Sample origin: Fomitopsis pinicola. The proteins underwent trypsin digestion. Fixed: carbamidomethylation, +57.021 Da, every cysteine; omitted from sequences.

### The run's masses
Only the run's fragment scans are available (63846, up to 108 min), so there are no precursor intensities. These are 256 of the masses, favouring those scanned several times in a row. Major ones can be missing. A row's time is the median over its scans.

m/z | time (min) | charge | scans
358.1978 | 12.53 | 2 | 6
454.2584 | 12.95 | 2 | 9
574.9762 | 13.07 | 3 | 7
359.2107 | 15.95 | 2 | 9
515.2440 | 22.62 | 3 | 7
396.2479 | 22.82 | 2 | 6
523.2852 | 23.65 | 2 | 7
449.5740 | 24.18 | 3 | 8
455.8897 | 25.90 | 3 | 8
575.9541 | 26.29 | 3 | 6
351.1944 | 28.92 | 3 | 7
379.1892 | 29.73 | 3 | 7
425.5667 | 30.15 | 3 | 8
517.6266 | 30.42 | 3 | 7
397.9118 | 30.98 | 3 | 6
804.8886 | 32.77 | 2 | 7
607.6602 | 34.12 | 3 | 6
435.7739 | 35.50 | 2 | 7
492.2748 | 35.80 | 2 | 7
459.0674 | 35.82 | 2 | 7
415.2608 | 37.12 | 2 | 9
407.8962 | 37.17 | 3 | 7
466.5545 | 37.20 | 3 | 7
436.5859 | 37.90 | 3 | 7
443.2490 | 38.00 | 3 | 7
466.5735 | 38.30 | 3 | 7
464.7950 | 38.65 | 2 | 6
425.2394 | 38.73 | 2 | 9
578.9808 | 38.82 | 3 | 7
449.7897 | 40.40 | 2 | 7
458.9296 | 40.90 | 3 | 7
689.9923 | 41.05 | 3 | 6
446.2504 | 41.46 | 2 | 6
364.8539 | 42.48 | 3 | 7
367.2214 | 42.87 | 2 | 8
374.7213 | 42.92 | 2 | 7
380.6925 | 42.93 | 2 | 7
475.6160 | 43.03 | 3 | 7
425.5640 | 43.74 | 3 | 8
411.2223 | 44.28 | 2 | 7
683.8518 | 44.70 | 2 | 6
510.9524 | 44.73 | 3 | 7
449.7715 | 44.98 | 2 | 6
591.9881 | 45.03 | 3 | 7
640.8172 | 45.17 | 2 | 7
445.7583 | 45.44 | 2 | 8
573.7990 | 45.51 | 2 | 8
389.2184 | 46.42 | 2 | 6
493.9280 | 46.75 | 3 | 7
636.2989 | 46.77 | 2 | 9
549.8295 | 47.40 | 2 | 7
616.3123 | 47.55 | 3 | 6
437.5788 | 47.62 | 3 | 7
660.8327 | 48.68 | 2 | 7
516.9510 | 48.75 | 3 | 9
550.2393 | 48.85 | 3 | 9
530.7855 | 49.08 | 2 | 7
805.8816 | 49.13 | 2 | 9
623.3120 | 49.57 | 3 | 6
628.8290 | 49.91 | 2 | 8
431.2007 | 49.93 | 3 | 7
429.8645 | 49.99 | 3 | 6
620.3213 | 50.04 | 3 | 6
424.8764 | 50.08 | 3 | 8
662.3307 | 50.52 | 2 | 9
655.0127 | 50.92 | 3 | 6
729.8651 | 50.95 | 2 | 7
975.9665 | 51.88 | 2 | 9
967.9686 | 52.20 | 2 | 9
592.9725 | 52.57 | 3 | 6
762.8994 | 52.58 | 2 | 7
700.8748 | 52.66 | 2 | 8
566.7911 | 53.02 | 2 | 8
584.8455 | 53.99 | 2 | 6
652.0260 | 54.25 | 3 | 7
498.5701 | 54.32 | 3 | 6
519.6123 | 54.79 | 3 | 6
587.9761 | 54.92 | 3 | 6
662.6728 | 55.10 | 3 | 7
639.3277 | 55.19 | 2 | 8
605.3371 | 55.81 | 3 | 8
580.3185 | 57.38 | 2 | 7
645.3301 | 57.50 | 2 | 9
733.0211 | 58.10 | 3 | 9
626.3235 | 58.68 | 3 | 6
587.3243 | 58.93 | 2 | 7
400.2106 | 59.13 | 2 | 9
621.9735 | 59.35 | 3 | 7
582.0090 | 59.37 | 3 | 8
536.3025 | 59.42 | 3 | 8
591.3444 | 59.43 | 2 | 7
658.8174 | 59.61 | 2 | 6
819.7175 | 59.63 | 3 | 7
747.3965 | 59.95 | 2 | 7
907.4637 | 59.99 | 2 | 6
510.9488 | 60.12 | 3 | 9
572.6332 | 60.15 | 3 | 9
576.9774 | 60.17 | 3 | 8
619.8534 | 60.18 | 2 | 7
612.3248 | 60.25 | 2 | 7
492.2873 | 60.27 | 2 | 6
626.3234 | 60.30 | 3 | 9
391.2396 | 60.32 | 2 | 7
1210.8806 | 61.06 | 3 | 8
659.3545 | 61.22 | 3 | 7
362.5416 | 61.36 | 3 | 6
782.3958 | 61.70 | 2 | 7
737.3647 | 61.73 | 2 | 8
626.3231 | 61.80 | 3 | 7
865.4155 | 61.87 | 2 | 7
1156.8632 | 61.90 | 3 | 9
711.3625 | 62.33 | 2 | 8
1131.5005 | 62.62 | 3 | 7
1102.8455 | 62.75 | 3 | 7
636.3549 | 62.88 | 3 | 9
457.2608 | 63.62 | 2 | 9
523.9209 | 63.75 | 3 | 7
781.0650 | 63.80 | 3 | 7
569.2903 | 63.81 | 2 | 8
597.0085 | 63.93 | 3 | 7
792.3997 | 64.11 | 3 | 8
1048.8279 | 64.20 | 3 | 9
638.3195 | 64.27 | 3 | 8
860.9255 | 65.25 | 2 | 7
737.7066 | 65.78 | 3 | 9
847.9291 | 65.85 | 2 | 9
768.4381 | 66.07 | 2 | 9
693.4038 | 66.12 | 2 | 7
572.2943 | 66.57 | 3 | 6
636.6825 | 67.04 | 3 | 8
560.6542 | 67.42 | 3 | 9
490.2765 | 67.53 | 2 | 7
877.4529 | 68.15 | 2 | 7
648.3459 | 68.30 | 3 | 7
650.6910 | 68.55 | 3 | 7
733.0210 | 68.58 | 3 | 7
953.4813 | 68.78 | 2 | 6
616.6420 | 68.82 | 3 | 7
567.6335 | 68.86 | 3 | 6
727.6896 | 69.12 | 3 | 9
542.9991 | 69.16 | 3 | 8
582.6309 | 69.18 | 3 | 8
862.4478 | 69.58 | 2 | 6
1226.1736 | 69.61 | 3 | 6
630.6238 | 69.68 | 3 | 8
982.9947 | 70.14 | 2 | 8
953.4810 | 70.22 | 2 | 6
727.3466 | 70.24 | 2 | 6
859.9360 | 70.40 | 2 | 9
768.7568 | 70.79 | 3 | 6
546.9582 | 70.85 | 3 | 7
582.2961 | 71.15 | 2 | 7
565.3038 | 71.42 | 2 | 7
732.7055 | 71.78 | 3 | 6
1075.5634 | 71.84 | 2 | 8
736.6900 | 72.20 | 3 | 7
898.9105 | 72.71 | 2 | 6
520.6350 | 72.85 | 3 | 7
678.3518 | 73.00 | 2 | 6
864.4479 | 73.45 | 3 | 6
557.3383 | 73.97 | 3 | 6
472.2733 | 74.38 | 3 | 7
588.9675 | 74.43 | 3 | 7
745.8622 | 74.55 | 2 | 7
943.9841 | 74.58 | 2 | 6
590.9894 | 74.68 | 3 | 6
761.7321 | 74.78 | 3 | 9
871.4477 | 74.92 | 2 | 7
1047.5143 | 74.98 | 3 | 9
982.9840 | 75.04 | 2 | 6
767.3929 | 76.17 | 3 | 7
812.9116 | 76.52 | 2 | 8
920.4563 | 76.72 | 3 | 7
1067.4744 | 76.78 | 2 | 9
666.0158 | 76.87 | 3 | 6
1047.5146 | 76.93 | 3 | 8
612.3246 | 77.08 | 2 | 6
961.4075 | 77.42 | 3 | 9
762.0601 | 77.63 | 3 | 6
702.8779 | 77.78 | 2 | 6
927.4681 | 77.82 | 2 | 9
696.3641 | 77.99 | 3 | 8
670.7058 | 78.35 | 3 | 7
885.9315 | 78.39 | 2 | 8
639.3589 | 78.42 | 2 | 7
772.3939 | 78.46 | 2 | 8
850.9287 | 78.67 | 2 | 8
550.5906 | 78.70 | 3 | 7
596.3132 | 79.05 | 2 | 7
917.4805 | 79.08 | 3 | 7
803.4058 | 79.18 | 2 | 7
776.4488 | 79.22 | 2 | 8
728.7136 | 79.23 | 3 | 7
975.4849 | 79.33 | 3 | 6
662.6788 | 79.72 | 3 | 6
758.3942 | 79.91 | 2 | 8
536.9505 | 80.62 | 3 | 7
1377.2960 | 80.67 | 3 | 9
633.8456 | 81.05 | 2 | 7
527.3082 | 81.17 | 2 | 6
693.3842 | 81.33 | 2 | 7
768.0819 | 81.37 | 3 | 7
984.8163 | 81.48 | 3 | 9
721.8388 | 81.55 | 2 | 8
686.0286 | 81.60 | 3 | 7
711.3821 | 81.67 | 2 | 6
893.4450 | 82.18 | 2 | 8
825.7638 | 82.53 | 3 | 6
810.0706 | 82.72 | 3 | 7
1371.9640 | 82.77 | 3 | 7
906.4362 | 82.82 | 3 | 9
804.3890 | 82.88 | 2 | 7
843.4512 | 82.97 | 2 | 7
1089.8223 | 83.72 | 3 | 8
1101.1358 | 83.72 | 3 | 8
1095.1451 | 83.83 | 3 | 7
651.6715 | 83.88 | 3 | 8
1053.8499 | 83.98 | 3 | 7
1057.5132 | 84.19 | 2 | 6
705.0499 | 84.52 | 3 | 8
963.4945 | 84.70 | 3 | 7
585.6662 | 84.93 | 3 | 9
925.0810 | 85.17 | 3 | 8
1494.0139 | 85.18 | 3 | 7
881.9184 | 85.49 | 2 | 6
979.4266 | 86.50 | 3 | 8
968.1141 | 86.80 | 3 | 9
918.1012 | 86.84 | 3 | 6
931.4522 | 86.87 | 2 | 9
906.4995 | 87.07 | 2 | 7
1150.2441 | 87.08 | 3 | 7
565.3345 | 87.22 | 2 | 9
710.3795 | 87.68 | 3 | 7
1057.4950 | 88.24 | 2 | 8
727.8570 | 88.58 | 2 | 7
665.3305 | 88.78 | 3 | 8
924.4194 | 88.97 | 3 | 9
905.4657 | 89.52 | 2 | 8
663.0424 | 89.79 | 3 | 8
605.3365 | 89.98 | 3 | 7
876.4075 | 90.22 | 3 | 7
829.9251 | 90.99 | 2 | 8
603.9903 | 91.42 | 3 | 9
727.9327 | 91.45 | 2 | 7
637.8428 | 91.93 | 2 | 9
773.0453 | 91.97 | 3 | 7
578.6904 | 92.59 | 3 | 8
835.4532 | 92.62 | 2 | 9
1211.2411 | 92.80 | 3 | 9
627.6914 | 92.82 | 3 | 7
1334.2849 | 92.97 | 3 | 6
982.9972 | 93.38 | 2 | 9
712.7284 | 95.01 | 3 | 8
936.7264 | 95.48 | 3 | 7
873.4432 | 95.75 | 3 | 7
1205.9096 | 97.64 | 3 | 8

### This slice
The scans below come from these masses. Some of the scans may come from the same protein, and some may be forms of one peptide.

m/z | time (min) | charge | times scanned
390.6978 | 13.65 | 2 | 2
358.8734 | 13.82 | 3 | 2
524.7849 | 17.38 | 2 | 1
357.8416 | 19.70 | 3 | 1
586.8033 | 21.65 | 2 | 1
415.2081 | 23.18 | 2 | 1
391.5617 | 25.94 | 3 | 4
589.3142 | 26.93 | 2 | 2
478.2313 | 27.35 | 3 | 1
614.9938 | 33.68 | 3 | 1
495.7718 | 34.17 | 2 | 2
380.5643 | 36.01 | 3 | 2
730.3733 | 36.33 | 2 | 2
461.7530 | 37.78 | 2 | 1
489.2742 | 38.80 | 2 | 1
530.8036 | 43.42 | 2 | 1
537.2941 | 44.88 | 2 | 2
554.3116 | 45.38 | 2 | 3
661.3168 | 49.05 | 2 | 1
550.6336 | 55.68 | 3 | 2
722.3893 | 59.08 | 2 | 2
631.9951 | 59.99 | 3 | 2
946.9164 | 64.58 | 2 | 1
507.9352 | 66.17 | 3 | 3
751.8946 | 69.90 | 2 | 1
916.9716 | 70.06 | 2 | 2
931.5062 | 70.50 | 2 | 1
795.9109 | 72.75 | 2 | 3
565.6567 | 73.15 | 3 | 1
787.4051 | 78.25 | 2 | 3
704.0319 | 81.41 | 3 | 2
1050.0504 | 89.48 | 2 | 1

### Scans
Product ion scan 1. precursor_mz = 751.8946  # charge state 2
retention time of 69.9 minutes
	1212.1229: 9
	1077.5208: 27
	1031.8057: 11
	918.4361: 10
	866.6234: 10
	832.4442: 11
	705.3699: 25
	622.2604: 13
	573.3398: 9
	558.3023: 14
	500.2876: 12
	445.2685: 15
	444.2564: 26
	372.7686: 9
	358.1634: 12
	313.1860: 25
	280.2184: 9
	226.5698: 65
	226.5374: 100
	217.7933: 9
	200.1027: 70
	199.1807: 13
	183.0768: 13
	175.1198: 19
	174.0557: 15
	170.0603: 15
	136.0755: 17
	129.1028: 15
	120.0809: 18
Top hit: AQLINMMQQAGLGK (prob. 90%)
Protein: Vesicular-fusion protein SEC18 (FOMPIDRAFT_1037363, S8E611, Fomitopsis schrenkii)
Peak annotations:
m/z 200.1027: b2
m/z 1077.5208: y10
m/z 313.1860: b3
m/z 129.1028: y1-H2O
m/z 445.2685: y5
m/z 183.0768: b2-NH3
m/z 832.4442: y8
m/z 573.3398: y6

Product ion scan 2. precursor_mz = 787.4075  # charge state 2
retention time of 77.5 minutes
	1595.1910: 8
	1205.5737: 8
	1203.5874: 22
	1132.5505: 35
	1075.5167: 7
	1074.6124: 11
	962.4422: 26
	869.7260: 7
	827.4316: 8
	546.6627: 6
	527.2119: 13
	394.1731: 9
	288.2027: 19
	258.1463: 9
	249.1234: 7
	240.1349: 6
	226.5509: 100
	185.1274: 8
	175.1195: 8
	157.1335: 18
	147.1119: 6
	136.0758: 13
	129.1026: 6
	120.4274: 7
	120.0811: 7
Top hit: VGTLAGISDDIEDLR (prob. 99%)
Protein: Vesicular-fusion protein SEC18 (FOMPIDRAFT_1037363, S8E611, Fomitopsis schrenkii)
Peak annotations:
m/z 1132.5505: y10
m/z 962.4422: y8
m/z 1203.5874: y11
m/z 288.2027: y2
m/z 258.1463: b3
m/z 175.1195: y1
m/z 1075.5167: y9
m/z 240.1349: b3-H2O
m/z 129.1026: a2

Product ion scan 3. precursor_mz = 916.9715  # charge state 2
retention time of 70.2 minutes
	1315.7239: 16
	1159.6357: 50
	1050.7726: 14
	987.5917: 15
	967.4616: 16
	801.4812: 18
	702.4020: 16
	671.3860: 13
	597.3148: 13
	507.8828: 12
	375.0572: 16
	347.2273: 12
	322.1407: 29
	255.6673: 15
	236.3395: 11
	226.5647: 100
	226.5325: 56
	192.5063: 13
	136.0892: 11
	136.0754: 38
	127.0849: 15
Top hit: GSTGGGTGVGDSVVNQLLSK (prob. 90%)
Protein: Vesicular-fusion protein SEC18 (FOMPIDRAFT_1037363, S8E611, Fomitopsis schrenkii)
Peak annotations:
m/z 1159.6357: y11
m/z 801.4812: y7
m/z 1315.7239: y13
m/z 702.4020: y6
m/z 987.5917: y9
m/z 347.2273: y3

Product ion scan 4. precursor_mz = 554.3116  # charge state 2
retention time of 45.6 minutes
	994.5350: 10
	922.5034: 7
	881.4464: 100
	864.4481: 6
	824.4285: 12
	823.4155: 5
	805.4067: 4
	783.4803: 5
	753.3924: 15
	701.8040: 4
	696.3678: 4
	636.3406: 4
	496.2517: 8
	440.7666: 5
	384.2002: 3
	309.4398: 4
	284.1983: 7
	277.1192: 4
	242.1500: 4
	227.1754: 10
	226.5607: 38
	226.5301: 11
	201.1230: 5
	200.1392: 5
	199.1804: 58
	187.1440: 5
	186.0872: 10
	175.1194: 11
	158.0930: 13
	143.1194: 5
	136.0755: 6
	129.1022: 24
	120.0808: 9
Top hit: IIGAGSIASYR (prob. 75%); alternatively ILGAGSIASYR (prob. 25%)
These differ only by I and L, which have the same mass.
Protein: NAD-binding protein (FOMPIDRAFT_158592, S8FWU7, Fomitopsis schrenkii)
Peak annotations (top candidate):
m/z 881.4464: y9
m/z 199.1804: a2
m/z 753.3924: y7
m/z 158.0930: y1-NH3
m/z 824.4285: y8
m/z 175.1194: y1
m/z 227.1754: b2
m/z 186.0872: int(GAG)
m/z 994.5350: y10
m/z 496.2517: y4
m/z 284.1983: b3
m/z 136.0755: Y immonium
m/z 201.1230: int(SI)
m/z 696.3678: y6
m/z 242.1500: int(IGA)

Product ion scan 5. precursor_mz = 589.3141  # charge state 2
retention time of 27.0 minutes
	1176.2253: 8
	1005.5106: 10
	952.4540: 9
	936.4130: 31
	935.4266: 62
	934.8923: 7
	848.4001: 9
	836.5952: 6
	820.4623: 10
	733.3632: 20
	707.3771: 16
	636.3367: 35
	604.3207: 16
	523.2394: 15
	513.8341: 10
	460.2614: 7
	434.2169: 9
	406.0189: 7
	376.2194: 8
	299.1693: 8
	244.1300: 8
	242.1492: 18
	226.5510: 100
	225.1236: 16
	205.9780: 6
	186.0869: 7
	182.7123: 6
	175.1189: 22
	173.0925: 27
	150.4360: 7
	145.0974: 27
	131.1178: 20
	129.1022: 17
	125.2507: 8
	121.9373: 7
Top hit: TAANLAPYGATK (prob. 99%)
Protein: NAD-binding protein (FOMPIDRAFT_158592, S8FWU7, Fomitopsis schrenkii)
Peak annotations:
m/z 636.3367: y6
m/z 145.0974: a2
m/z 173.0925: b2
m/z 129.1022: y1-H2O
m/z 707.3771: y7
m/z 820.4623: y8
m/z 244.1300: b3
m/z 376.2194: y4
Probable co-eluting peptide: LQSDEGLVCR (2+), giving y1 175.1189, b2 242.1492, y3 434.2169, y5 604.3207, y6 733.3632, y7 848.4001, y8 935.4266

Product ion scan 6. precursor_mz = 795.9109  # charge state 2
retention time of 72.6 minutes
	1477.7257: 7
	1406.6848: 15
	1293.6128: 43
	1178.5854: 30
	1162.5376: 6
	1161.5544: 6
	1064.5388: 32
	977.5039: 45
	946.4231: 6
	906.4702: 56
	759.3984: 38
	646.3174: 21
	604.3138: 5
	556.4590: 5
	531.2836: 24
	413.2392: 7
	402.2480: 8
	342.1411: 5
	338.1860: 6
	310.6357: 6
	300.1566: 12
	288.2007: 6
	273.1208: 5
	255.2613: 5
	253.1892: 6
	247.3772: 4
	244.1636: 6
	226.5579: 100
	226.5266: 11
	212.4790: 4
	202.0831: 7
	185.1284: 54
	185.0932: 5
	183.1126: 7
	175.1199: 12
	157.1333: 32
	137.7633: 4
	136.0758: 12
Top hit: IALDNSAFLDENIR (prob. 99%)
Protein: MICOS complex subunit MIC60 (FOMPIDRAFT_1023149, S8EEK0, Fomitopsis schrenkii)
Peak annotations:
m/z 906.4702: y7
m/z 185.1284: b2
m/z 977.5039: y8
m/z 1293.6128: y11
m/z 759.3984: y6
m/z 157.1333: a2
m/z 1064.5388: y9
m/z 1178.5854: y10
m/z 531.2836: y4
m/z 646.3174: y5
m/z 1406.6848: y12
m/z 175.1199: y1
m/z 300.1566: int(ALD)
m/z 402.2480: y3
m/z 202.0831: int(NS)
m/z 413.2392: b4
m/z 1477.7257: y13
m/z 1161.5544: y10-NH3
m/z 288.2007: y2
m/z 273.1208: int(NSA)

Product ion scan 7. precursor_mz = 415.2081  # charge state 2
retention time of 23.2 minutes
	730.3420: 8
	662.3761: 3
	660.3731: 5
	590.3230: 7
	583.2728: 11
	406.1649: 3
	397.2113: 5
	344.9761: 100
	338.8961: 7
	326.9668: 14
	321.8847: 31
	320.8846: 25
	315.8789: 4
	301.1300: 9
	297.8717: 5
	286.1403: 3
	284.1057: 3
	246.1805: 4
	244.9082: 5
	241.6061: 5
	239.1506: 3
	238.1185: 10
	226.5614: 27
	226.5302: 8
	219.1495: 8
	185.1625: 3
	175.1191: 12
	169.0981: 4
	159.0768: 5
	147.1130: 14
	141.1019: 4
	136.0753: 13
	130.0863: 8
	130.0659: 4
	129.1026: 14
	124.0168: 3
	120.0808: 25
Top hit: VFADSYK (prob. 95%)
Protein: Vesicular-fusion protein SEC18 (FOMPIDRAFT_1037363, S8E611, Fomitopsis schrenkii)
Peak annotations:
m/z 120.0808: F immonium
m/z 147.1130: y1
m/z 129.1026: y1-H2O
m/z 136.0753: Y immonium
m/z 583.2728: y5
m/z 730.3420: y6
m/z 219.1495: a2
m/z 130.0863: y1-NH3
m/z 397.2113: y3

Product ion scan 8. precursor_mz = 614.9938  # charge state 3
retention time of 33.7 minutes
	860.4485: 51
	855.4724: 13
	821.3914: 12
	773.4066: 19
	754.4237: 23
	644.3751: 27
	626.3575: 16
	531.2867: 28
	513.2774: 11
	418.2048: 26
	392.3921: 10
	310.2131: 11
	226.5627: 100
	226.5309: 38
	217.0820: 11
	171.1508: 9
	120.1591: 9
Top hit: LNRELQTQSEIINER (prob. 99%)
Protein: MICOS complex subunit MIC60 (FOMPIDRAFT_1023149, S8EEK0, Fomitopsis schrenkii)
Peak annotations:
m/z 860.4485: y7
m/z 531.2867: y4
m/z 644.3751: y5
m/z 418.2048: y3
m/z 754.4237: b6
m/z 773.4066: y6
m/z 626.3575: b5
m/z 855.4724: b7
m/z 513.2774: b4
m/z 217.0820: int(SE)

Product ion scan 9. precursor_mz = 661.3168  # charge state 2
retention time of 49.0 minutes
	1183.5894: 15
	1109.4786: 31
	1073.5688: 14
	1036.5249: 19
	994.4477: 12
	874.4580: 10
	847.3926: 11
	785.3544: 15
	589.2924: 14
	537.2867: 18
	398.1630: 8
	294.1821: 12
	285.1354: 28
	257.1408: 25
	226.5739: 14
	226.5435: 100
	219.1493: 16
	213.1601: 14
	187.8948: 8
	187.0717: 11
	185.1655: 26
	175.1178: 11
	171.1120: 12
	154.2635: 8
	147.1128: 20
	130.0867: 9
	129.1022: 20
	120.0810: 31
Top hit: LVDFEEEGVER (prob. 99%)
Protein: Sodium/calcium exchanger membrane region domain-containing protein (DAEQUDRAFT_684507, A0A165T634, Daedalea quercina)
Peak annotations:
m/z 1109.4786: y9
m/z 120.0810: F immonium
m/z 185.1655: a2
m/z 589.2924: y5
m/z 213.1601: b2
m/z 994.4477: y8
m/z 847.3926: y7
m/z 175.1178: y1

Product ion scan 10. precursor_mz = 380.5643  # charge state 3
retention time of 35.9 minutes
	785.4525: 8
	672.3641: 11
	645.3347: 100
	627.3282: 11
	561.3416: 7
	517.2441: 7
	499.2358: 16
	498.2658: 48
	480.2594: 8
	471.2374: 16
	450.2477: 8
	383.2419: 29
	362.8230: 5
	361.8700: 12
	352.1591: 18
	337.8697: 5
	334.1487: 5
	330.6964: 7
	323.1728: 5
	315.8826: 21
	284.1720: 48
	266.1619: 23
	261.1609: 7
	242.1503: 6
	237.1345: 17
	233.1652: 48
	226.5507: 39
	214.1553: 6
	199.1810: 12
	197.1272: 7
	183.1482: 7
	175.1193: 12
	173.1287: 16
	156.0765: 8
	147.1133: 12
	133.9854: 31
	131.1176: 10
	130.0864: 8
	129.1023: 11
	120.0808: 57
Top hit: LQIISIHTSK (prob. 90%)
Protein: Vesicular-fusion protein SEC18 (FOMPIDRAFT_1037363, S8E611, Fomitopsis schrenkii)
Peak annotations:
m/z 147.1133: y1
m/z 129.1023: y1-H2O
m/z 672.3641: y6
m/z 785.4525: y7
m/z 130.0864: y1-NH3
m/z 242.1503: b2
m/z 214.1553: a2

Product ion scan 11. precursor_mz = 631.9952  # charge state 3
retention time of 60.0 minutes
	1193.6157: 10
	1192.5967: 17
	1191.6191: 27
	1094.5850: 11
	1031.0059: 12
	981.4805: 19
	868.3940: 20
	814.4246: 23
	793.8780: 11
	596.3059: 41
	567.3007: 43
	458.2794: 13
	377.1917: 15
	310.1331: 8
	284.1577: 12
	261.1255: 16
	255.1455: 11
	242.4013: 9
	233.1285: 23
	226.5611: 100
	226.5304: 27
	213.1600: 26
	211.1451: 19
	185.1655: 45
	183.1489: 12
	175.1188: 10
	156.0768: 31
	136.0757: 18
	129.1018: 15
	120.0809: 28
Top hit: VIETPYPLIDADPHASR (prob. 90%)
Protein: Uncharacterized protein (DAEQUDRAFT_731038, A0A165MIY9, Daedalea quercina)
Peak annotations:
m/z 185.1655: a2
m/z 567.3007: y5
m/z 596.3059: y11++
m/z 1191.6191: y11
m/z 213.1600: b2
m/z 233.1285: int(PY-CO)
m/z 868.3940: y8
m/z 981.4805: y9
m/z 211.1451: int(PL)
m/z 136.0757: Y immonium
m/z 261.1255: int(PY)
m/z 377.1917: y7++
m/z 183.1489: int(PL-CO)
m/z 284.1577: y5++
m/z 175.1188: y1

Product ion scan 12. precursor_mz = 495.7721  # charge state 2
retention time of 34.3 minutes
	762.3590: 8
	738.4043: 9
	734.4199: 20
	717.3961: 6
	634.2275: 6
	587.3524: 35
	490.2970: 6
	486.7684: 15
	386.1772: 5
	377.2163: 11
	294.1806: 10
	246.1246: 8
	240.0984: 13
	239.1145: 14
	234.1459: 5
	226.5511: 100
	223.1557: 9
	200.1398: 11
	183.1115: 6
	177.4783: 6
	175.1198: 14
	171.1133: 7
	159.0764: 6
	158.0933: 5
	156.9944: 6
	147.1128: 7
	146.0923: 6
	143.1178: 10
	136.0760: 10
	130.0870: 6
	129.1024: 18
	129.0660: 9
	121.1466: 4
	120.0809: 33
Top hit: QQFPLTTR (prob. 99%)
Protein: Vesicular-fusion protein SEC18 (FOMPIDRAFT_1037363, S8E611, Fomitopsis schrenkii)
Peak annotations:
m/z 587.3524: y5
m/z 120.0809: F immonium
m/z 734.4199: y6
m/z 486.7684: precursor-H2O++
m/z 239.1145: b2-H2O
m/z 175.1198: y1
m/z 240.0984: b2-NH3
m/z 377.2163: y3
m/z 294.1806: y5++
m/z 490.2970: y4
m/z 717.3961: y6-NH3
m/z 158.0933: y1-NH3

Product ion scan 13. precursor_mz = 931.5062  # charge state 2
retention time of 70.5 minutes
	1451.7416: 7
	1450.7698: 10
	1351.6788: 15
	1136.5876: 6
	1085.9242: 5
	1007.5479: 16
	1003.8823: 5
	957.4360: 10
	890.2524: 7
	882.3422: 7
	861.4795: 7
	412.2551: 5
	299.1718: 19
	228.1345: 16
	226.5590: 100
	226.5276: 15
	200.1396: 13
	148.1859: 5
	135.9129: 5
Top hit: NIALVSQEPTLYSGTIR (prob. 90%)
Protein: ABC multidrug transporter MDR1 (FOMPIDRAFT_1021469, S8ELP5, Fomitopsis schrenkii)
Peak annotations:
m/z 299.1718: b3
m/z 1007.5479: y9
m/z 228.1345: b2
m/z 1351.6788: y12
m/z 200.1396: a2
m/z 1450.7698: y13
m/z 1136.5876: y10
m/z 412.2551: b4

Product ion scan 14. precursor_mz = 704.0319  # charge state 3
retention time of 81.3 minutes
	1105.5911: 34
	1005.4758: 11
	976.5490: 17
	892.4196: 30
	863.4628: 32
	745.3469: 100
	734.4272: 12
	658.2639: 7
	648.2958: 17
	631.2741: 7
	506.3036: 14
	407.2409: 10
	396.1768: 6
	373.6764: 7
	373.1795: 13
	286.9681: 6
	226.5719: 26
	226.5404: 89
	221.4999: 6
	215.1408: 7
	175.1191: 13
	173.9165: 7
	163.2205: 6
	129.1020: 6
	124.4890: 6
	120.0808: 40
Top hit: AVVHVLDELEIFPNETER (prob. 99%)
Protein: Vesicular-fusion protein SEC18 (FOMPIDRAFT_1037363, S8E611, Fomitopsis schrenkii)
Peak annotations:
m/z 745.3469: y6
m/z 120.0808: F immonium
m/z 1105.5911: b10
m/z 863.4628: b8
m/z 892.4196: y7
m/z 976.5490: b9
m/z 648.2958: y5
m/z 175.1191: y1
m/z 373.1795: y6++
m/z 734.4272: b7
m/z 407.2409: b4
m/z 631.2741: y5-NH3

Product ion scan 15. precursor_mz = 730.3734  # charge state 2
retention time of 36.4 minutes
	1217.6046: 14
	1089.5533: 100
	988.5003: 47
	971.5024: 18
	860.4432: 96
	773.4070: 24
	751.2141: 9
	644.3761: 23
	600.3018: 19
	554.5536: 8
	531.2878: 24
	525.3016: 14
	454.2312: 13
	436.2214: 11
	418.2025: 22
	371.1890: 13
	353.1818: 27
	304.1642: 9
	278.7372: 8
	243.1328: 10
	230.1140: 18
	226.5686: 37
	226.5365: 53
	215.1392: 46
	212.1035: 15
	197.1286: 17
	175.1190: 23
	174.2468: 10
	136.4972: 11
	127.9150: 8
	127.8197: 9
Against scan 8, the neutral mass is about 383.23 Da lighter. The peaks in common include scan 8's y3, y4, y5, y6 and y7. Moved by the same mass: that scan's b5 to 243.1328 (b2 here), b6 to 371.1890 (b3 here).
Top hit: ELQTQSEIINER (prob. 99%)
Protein: MICOS complex subunit MIC60 (FOMPIDRAFT_1023149, S8EEK0, Fomitopsis schrenkii)
Peak annotations:
m/z 1089.5533: y9
m/z 860.4432: y7
m/z 988.5003: y8
m/z 215.1392: a2
m/z 353.1818: b3-H2O
m/z 531.2878: y4
m/z 773.4070: y6
m/z 644.3761: y5
m/z 175.1190: y1
m/z 418.2025: y3
m/z 600.3018: b5
m/z 230.1140: int(QT)
m/z 212.1035: int(QT-H2O)
m/z 1217.6046: y10
m/z 454.2312: b4-H2O
m/z 371.1890: b3
m/z 243.1328: b2
m/z 304.1642: y2

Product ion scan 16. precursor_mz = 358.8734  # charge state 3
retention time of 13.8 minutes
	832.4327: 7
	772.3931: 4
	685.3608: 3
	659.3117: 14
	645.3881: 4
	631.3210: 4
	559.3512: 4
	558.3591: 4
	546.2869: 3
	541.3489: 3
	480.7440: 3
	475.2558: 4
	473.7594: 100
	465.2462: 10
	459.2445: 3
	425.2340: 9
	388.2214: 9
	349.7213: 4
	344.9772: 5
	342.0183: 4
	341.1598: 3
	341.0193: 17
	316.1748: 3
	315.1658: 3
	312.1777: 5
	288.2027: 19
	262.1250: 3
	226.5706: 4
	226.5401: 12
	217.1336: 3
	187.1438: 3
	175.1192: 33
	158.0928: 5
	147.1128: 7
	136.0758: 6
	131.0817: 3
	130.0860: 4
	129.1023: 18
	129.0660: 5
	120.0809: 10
Top hit: KPFREELR (prob. 99%)
Protein: MICOS complex subunit MIC60 (FOMPIDRAFT_1023149, S8EEK0, Fomitopsis schrenkii)
Peak annotations:
m/z 473.7594: y7++
m/z 175.1192: y1
m/z 288.2027: y2
m/z 659.3117: int(PFREE)
m/z 465.2462: y7-NH3++
m/z 120.0809: F immonium
m/z 425.2340: y6++
m/z 832.4327: y6-NH3
m/z 158.0928: y1-NH3
m/z 685.3608: y5-NH3
m/z 316.1748: y7+++
m/z 546.2869: y4

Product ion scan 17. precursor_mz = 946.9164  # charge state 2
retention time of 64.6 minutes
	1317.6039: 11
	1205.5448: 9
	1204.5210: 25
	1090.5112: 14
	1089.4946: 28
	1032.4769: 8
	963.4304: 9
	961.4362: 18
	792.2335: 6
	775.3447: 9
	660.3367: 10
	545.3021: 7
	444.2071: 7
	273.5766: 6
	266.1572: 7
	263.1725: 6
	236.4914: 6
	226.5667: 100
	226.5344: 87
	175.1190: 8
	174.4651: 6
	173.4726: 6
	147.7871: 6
Top hit: unknown

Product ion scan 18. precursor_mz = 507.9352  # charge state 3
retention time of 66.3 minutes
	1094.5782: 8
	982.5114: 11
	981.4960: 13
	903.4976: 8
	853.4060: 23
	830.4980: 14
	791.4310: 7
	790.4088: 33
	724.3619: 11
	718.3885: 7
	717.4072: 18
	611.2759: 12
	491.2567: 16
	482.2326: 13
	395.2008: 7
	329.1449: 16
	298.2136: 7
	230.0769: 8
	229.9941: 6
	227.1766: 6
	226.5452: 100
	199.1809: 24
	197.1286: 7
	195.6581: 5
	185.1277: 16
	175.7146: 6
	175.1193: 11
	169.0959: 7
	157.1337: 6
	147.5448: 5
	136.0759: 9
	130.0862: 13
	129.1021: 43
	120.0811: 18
Top hit: VNDVIKEIESYGR (prob. 99%)
Protein: NAD-binding protein (FOMPIDRAFT_158592, S8FWU7, Fomitopsis schrenkii)
Peak annotations:
m/z 853.4060: y7
m/z 329.1449: b3
m/z 491.2567: y8++
m/z 981.4960: y8
m/z 482.2326: y4
m/z 611.2759: y5
m/z 724.3619: y6
m/z 175.1193: y1
m/z 136.0759: Y immonium
m/z 1094.5782: y9
m/z 395.2008: y3

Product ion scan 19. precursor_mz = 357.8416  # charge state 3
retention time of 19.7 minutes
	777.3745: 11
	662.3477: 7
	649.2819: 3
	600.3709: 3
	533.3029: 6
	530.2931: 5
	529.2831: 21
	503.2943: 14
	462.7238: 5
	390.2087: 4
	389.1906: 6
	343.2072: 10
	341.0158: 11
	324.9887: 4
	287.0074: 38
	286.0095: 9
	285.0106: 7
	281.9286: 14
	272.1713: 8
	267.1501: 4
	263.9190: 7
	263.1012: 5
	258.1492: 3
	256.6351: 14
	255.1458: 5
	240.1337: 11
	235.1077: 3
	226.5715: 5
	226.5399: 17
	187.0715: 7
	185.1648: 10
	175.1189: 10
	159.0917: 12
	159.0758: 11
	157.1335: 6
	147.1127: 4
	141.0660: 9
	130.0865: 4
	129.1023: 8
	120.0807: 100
Top hit: FFDEERTK (prob. 99%)
Protein: MICOS complex subunit MIC60 (FOMPIDRAFT_1023149, S8EEK0, Fomitopsis schrenkii)
Peak annotations:
m/z 120.0807: F immonium
m/z 777.3745: y6
m/z 129.1023: y1-H2O
m/z 662.3477: y5
m/z 533.3029: y4
m/z 389.1906: y6++
m/z 462.7238: y7++
m/z 147.1127: y1
m/z 267.1501: a2
m/z 130.0865: y1-NH3
m/z 258.1492: y4-H2O++

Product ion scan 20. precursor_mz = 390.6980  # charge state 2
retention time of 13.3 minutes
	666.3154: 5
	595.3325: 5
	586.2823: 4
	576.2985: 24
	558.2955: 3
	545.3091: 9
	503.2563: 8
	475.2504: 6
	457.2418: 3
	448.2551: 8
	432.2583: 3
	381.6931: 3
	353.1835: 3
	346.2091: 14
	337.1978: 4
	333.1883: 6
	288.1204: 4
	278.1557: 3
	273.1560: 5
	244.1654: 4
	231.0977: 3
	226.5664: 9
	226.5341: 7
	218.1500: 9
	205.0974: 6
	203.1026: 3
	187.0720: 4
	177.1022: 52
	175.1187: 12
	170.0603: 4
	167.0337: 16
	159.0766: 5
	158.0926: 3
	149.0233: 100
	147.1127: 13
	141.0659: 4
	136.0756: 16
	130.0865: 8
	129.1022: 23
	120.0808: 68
Top hit: GFTEGAAK (prob. 99%)
Protein: NAD-binding protein (FOMPIDRAFT_158592, S8FWU7, Fomitopsis schrenkii)
Peak annotations:
m/z 120.0808: F immonium
m/z 177.1022: a2
m/z 576.2985: y6
m/z 129.1022: y1-H2O
m/z 346.2091: y4
m/z 147.1127: y1
m/z 218.1500: y2
m/z 130.0865: y1-NH3
m/z 205.0974: b2
m/z 475.2504: y5
m/z 159.0766: int(EG-CO)
m/z 288.1204: int(TEG)
m/z 187.0720: int(EG)
m/z 457.2418: y5-H2O
m/z 353.1835: y7-H2O++
m/z 203.1026: int(TE-CO)
m/z 231.0977: int(TE)
m/z 381.6931: precursor-H2O++

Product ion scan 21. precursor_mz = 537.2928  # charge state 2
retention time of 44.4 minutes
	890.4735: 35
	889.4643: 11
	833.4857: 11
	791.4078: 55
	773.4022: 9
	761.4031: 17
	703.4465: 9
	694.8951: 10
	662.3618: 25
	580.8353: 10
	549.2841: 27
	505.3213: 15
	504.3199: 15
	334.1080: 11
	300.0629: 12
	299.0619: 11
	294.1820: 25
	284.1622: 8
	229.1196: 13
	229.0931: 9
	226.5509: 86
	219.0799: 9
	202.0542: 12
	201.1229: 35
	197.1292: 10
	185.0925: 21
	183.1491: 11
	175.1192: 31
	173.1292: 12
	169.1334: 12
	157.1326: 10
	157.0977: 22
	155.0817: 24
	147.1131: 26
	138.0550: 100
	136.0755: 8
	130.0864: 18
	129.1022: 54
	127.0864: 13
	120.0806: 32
Top hit: LAQMDQVLR (prob. 65%); alternatively none of these (prob. 35%)
Protein: Uncharacterized protein (FOMPIDRAFT_101848, S8F9V8, Fomitopsis schrenkii), if the peptide is right
Peak annotations:
m/z 175.1192: y1
m/z 761.4031: y6
m/z 889.4643: y7
m/z 157.1326: a2

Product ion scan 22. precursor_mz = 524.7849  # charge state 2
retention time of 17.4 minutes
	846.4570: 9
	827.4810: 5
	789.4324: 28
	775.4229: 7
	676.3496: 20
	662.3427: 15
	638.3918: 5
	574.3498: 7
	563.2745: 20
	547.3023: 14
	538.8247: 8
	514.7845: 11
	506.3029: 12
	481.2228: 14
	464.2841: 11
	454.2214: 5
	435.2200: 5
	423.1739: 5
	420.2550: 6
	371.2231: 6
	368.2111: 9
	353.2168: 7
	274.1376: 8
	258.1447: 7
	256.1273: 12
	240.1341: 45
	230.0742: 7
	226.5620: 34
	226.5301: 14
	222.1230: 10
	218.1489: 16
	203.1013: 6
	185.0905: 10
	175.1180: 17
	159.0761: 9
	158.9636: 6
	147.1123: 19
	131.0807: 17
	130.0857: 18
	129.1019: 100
Top hit: TTALVGASGSGK (prob. 99%)
Protein: ABC multidrug transporter MDR1 (FOMPIDRAFT_1021469, S8ELP5, Fomitopsis schrenkii)
Peak annotations:
m/z 129.1019: y1-H2O
m/z 563.2745: y7
m/z 147.1123: y1
m/z 130.0857: y1-NH3
m/z 662.3427: y8
m/z 256.1273: b3-H2O
m/z 185.0905: b2-H2O
m/z 846.4570: y10
m/z 274.1376: b3
m/z 775.4229: y9
m/z 203.1013: b2
m/z 435.2200: y5

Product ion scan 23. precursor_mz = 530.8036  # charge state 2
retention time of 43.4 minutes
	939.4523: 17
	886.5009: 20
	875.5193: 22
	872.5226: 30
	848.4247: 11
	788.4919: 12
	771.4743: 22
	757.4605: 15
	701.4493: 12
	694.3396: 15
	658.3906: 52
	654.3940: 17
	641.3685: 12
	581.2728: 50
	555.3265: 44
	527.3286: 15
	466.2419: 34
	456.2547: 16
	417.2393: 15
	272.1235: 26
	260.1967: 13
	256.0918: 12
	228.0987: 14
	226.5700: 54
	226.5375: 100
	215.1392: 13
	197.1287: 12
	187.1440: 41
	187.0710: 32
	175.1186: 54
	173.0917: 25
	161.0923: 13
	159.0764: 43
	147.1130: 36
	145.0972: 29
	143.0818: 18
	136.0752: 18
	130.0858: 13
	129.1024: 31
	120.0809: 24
Top hit: STTIQLIER (prob. 99%)
Protein: ABC multidrug transporter MDR1 (FOMPIDRAFT_1021469, S8ELP5, Fomitopsis schrenkii)
Peak annotations:
m/z 175.1186: y1
m/z 658.3906: y5
m/z 872.5226: y7
m/z 272.1235: b3-H2O
m/z 771.4743: y6
m/z 886.5009: b8
m/z 757.4605: b7
m/z 417.2393: y3
m/z 161.0923: a2
m/z 641.3685: y5-NH3

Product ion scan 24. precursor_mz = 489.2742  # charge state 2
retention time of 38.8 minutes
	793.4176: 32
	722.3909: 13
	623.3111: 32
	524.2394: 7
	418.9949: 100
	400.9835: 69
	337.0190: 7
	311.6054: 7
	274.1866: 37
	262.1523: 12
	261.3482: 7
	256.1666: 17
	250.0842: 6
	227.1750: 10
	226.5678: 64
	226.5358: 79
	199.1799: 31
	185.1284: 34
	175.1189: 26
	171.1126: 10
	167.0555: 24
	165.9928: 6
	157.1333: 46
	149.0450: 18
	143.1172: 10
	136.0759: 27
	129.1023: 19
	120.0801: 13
Top hit: AIAVYADVR (prob. 99%)
Protein: NAD-binding protein (FOMPIDRAFT_158592, S8FWU7, Fomitopsis schrenkii)
Peak annotations:
m/z 157.1333: a2
m/z 274.1866: y2
m/z 185.1284: b2
m/z 793.4176: y7
m/z 623.3111: y5
m/z 136.0759: Y immonium
m/z 175.1189: y1
m/z 256.1666: b3
m/z 722.3909: y6

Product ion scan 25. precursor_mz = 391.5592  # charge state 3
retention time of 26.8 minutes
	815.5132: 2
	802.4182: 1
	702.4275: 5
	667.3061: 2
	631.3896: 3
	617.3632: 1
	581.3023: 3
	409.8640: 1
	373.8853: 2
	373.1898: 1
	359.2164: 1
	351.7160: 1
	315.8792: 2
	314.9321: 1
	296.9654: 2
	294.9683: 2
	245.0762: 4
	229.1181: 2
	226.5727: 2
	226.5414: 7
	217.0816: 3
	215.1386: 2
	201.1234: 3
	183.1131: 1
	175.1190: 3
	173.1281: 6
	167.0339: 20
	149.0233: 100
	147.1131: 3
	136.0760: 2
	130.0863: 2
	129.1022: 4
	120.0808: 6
Top hit: LDELATNLKR (prob. 90%)
Protein: MICOS complex subunit MIC60 (FOMPIDRAFT_1023149, S8EEK0, Fomitopsis schrenkii)
Peak annotations:
m/z 702.4275: y6
m/z 175.1190: y1
m/z 201.1234: a2
m/z 631.3896: y5
m/z 815.5132: y7
m/z 229.1181: b2
m/z 351.7160: y6++

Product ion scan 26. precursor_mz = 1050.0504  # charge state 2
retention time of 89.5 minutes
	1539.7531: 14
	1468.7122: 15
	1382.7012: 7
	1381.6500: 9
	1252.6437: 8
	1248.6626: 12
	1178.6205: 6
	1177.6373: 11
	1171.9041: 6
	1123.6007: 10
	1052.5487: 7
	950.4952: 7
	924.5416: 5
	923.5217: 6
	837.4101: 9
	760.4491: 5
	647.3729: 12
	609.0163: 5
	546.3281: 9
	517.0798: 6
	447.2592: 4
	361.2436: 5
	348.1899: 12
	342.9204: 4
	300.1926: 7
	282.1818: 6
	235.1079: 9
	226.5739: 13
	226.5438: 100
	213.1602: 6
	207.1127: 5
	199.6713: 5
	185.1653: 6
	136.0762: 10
Top hit: LVSFLASEEAEYITGQTIK (prob. 99%)
Protein: NAD-binding protein (FOMPIDRAFT_158592, S8FWU7, Fomitopsis schrenkii)
Peak annotations:
m/z 1468.7122: y13
m/z 1539.7531: y14
m/z 348.1899: int(SFL)
m/z 647.3729: y6
m/z 1123.6007: y10
m/z 136.0762: Y immonium
m/z 546.3281: y5
m/z 1252.6437: y11
m/z 300.1926: b3
m/z 185.1653: a2
m/z 213.1602: b2
m/z 923.5217: y8
m/z 282.1818: b3-H2O
m/z 760.4491: y7
m/z 361.2436: y3
m/z 447.2592: b4

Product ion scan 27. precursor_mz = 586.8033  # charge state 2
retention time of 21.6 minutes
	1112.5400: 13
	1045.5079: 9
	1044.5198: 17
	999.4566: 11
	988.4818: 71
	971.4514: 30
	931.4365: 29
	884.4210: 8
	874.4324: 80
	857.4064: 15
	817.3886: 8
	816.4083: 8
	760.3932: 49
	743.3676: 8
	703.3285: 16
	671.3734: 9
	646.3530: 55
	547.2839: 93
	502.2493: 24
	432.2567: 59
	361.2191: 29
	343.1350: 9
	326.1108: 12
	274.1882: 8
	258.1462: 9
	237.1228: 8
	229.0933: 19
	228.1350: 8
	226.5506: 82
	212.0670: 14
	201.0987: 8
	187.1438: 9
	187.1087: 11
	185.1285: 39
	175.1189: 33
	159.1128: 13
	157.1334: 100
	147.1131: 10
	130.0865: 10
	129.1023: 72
Top hit: ALNNNVDASVR (prob. 99%)
Protein: MICOS complex subunit MIC60 (FOMPIDRAFT_1023149, S8EEK0, Fomitopsis schrenkii)
Peak annotations:
m/z 157.1334: a2
m/z 547.2839: y5
m/z 874.4324: y8
m/z 988.4818: y9
m/z 432.2567: y4
m/z 646.3530: y6
m/z 760.3932: y7
m/z 185.1285: b2
m/z 175.1189: y1
m/z 971.4514: y9-NH3
m/z 361.2191: y3
m/z 229.0933: int(NN)
m/z 857.4064: y8-NH3
m/z 159.1128: int(SV-CO)
m/z 187.1087: int(SV)
m/z 258.1462: int(ASV)
m/z 343.1350: int(NNN)
m/z 743.3676: y7-NH3
m/z 274.1882: y2
m/z 228.1350: int(LN)
m/z 201.0987: int(NN-CO)

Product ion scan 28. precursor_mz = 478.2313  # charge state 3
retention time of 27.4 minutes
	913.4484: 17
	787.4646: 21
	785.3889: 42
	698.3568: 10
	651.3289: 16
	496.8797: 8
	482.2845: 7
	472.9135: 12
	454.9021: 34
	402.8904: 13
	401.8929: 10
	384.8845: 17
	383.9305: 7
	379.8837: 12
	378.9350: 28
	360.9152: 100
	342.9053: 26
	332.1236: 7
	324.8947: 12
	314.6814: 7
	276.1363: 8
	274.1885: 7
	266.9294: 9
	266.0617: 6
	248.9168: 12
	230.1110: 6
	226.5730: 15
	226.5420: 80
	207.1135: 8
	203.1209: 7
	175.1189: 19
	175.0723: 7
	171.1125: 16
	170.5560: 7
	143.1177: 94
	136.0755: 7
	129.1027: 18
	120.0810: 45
Top hit: GIDSFQSTDAHVR (prob. 99%)
Protein: ABC multidrug transporter MDR1 (FOMPIDRAFT_1021469, S8ELP5, Fomitopsis schrenkii)
Peak annotations:
m/z 143.1177: a2
m/z 120.0810: F immonium
m/z 785.3889: y7
m/z 175.1189: y1
m/z 913.4484: y8
m/z 171.1125: b2
m/z 698.3568: y6
m/z 482.2845: y4
m/z 274.1885: y2

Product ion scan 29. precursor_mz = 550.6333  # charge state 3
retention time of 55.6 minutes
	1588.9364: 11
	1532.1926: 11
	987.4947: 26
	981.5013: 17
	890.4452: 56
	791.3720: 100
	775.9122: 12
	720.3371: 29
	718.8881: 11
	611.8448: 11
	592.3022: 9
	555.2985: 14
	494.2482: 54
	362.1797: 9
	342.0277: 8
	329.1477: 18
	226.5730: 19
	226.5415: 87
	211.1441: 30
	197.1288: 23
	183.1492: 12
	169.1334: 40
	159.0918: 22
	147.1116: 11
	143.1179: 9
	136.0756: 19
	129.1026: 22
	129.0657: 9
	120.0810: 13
Against scan 18, the neutral mass is about 128.09 Da heavier. Shared peaks include scan 18's b3. Shifted by that mass, divided by the ion's charge: that scan's y7 to 981.5013 (y8 here), y8++ to 555.2985 (y9++ here).
Top hit: VNDVIKEIESYGRK (prob. 99%)
Protein: NAD-binding protein (FOMPIDRAFT_158592, S8FWU7, Fomitopsis schrenkii)
Peak annotations:
m/z 129.1026: y1-H2O
m/z 136.0756: Y immonium
m/z 329.1477: b3
m/z 981.5013: y8
m/z 555.2985: y9++
m/z 775.9122: y13++
m/z 718.8881: y12++
m/z 147.1116: y1
m/z 611.8448: y10++
Probable co-eluting peptide: LPVAEDMLGR (2+), giving b2 211.1441, y6 720.3371, y7 791.3720, y8 890.4452, y9 987.4947

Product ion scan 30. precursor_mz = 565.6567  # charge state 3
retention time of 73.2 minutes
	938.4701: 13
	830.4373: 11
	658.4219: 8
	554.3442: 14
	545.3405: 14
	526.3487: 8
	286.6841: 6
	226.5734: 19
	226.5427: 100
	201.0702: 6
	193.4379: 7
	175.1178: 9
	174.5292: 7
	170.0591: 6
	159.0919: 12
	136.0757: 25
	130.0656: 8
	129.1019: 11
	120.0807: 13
Top hit: RQGLVPGDDVLSVLAR (prob. 90%)
Protein: MICOS complex subunit MIC60 (FOMPIDRAFT_1023149, S8EEK0, Fomitopsis schrenkii)
Peak annotations:
m/z 554.3442: b5
m/z 545.3405: y5
m/z 938.4701: b9
m/z 175.1178: y1
m/z 658.4219: y6
m/z 526.3487: a5

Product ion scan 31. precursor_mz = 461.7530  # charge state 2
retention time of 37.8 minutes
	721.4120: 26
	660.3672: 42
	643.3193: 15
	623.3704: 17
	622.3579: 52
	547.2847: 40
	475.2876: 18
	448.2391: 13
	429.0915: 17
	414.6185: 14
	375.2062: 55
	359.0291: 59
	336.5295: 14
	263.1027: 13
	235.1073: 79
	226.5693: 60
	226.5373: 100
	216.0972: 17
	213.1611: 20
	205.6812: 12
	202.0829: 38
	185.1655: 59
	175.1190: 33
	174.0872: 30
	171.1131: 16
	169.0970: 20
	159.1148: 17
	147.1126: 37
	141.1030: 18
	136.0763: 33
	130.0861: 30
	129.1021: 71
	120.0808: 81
Top hit: NSVFSQLK (prob. 98%)
Protein: Uncharacterized protein (DAEQUDRAFT_731038, A0A165MIY9, Daedalea quercina)
Peak annotations:
m/z 120.0808: F immonium
m/z 129.1021: y1-H2O
m/z 622.3579: y5
m/z 202.0829: b2
m/z 147.1126: y1
m/z 130.0861: y1-NH3
m/z 174.0872: a2
m/z 721.4120: y6
m/z 475.2876: y4

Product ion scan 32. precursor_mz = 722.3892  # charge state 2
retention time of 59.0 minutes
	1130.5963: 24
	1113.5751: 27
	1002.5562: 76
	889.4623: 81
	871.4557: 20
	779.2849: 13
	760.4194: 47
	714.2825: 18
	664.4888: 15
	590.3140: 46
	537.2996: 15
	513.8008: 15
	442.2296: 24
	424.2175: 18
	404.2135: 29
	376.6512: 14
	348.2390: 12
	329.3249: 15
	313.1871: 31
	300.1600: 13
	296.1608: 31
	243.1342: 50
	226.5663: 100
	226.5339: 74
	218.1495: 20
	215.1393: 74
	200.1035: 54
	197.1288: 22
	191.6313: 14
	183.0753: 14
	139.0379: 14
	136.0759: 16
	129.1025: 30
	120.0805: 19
Top hit: ELAQIEGISVGEAK (prob. 99%)
Protein: NAD-binding protein (FOMPIDRAFT_158592, S8FWU7, Fomitopsis schrenkii)
Peak annotations:
m/z 889.4623: y9
m/z 215.1393: a2
m/z 200.1035: int(AQ)
m/z 243.1342: b2
m/z 760.4194: y8
m/z 590.3140: y6
m/z 313.1871: int(LAQ)
m/z 296.1608: b3-H2O
m/z 129.1025: y1-H2O
m/z 404.2135: y4
m/z 1113.5751: y11-NH3
m/z 442.2296: b4
m/z 1130.5963: y11
m/z 218.1495: y2
m/z 871.4557: y9-H2O
m/z 424.2175: b4-H2O
m/z 537.2996: b5-H2O

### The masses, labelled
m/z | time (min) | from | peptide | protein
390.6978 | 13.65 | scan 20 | GFTEGAAK | NAD-binding protein (S8FWU7)
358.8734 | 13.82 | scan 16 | KPFREELR | MICOS complex subunit MIC60 (S8EEK0)
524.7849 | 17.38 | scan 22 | TTALVGASGSGK | ABC multidrug transporter MDR1 (S8ELP5)
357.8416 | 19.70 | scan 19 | FFDEERTK | MICOS complex subunit MIC60 (S8EEK0)
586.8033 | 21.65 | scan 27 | ALNNNVDASVR | MICOS complex subunit MIC60 (S8EEK0)
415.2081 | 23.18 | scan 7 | VFADSYK | Vesicular-fusion protein SEC18 (S8E611)
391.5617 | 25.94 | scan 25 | LDELATNLKR | MICOS complex subunit MIC60 (S8EEK0)
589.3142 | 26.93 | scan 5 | TAANLAPYGATK | NAD-binding protein (S8FWU7)
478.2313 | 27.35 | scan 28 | GIDSFQSTDAHVR | ABC multidrug transporter MDR1 (S8ELP5)
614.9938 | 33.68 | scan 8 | LNRELQTQSEIINER | MICOS complex subunit MIC60 (S8EEK0)
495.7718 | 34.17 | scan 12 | QQFPLTTR | Vesicular-fusion protein SEC18 (S8E611)
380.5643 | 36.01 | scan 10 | LQIISIHTSK | Vesicular-fusion protein SEC18 (S8E611)
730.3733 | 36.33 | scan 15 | ELQTQSEIINER | MICOS complex subunit MIC60 (S8EEK0)
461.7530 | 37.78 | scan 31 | NSVFSQLK | Uncharacterized protein (A0A165MIY9)
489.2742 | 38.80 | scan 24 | AIAVYADVR | NAD-binding protein (S8FWU7)
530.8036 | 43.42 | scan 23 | STTIQLIER | ABC multidrug transporter MDR1 (S8ELP5)
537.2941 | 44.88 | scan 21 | LAQMDQVLR (uncertain) | Uncharacterized protein (S8F9V8), if the peptide is right
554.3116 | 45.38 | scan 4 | IIGAGSIASYR (I or L uncertain) | NAD-binding protein (S8FWU7)
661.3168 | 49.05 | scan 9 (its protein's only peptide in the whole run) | LVDFEEEGVER | Sodium/calcium exchanger membrane region domain-containing protein (A0A165T634) (rests on one peptide)
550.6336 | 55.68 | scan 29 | VNDVIKEIESYGRK | NAD-binding protein (S8FWU7)
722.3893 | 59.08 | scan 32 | ELAQIEGISVGEAK | NAD-binding protein (S8FWU7)
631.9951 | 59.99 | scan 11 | VIETPYPLIDADPHASR | Uncharacterized protein (A0A165MIY9)
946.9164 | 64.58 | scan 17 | unlabelled | -
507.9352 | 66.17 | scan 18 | VNDVIKEIESYGR | NAD-binding protein (S8FWU7)
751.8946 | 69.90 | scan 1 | AQLINMMQQAGLGK | Vesicular-fusion protein SEC18 (S8E611)
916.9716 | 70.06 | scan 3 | GSTGGGTGVGDSVVNQLLSK | Vesicular-fusion protein SEC18 (S8E611)
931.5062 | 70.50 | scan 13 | NIALVSQEPTLYSGTIR | ABC multidrug transporter MDR1 (S8ELP5)
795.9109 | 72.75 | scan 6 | IALDNSAFLDENIR | MICOS complex subunit MIC60 (S8EEK0)
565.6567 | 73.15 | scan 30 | RQGLVPGDDVLSVLAR | MICOS complex subunit MIC60 (S8EEK0)
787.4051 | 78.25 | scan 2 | VGTLAGISDDIEDLR | Vesicular-fusion protein SEC18 (S8E611)
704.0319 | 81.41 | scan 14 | AVVHVLDELEIFPNETER | Vesicular-fusion protein SEC18 (S8E611)
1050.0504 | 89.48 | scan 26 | LVSFLASEEAEYITGQTIK | NAD-binding protein (S8FWU7)

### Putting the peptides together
- Scans 1, 2, 3, 7, 10, 12 and 14: 7 peptides of Vesicular-fusion protein SEC18 (FOMPIDRAFT_1037363, S8E611, Fomitopsis schrenkii). These scans cover residues 99-106, 395-414, 461-470, 516-530, 643-649 and 730-761 of its 807 residues.
- Scans 4, 5, 18, 20, 24, 26, 29 and 32: 8 peptides of NAD-binding protein (FOMPIDRAFT_158592, S8FWU7, Fomitopsis schrenkii). These scans cover residues 52-74, 148-170, 175-182, 210-223 and 245-263 of its 270 residues.
- Scans 6, 8, 15, 16, 19, 25, 27 and 30: 8 peptides of MICOS complex subunit MIC60 (FOMPIDRAFT_1023149, S8EEK0, Fomitopsis schrenkii). These scans cover residues 405-412, 421-435, 470-479, 483-496, 506-524 and 602-617 of its 679 residues.
- Scans 11 and 31: 2 peptides of Uncharacterized protein (DAEQUDRAFT_731038, A0A165MIY9, Daedalea quercina). These scans cover residues 5-21 and 129-136 of its 166 residues.
- Scans 13, 22, 23 and 28: 4 peptides of ABC multidrug transporter MDR1 (FOMPIDRAFT_1021469, S8ELP5, Fomitopsis schrenkii). These scans cover residues 456-467, 783-795, 1126-1134 and 1161-1177 of its 1330 residues.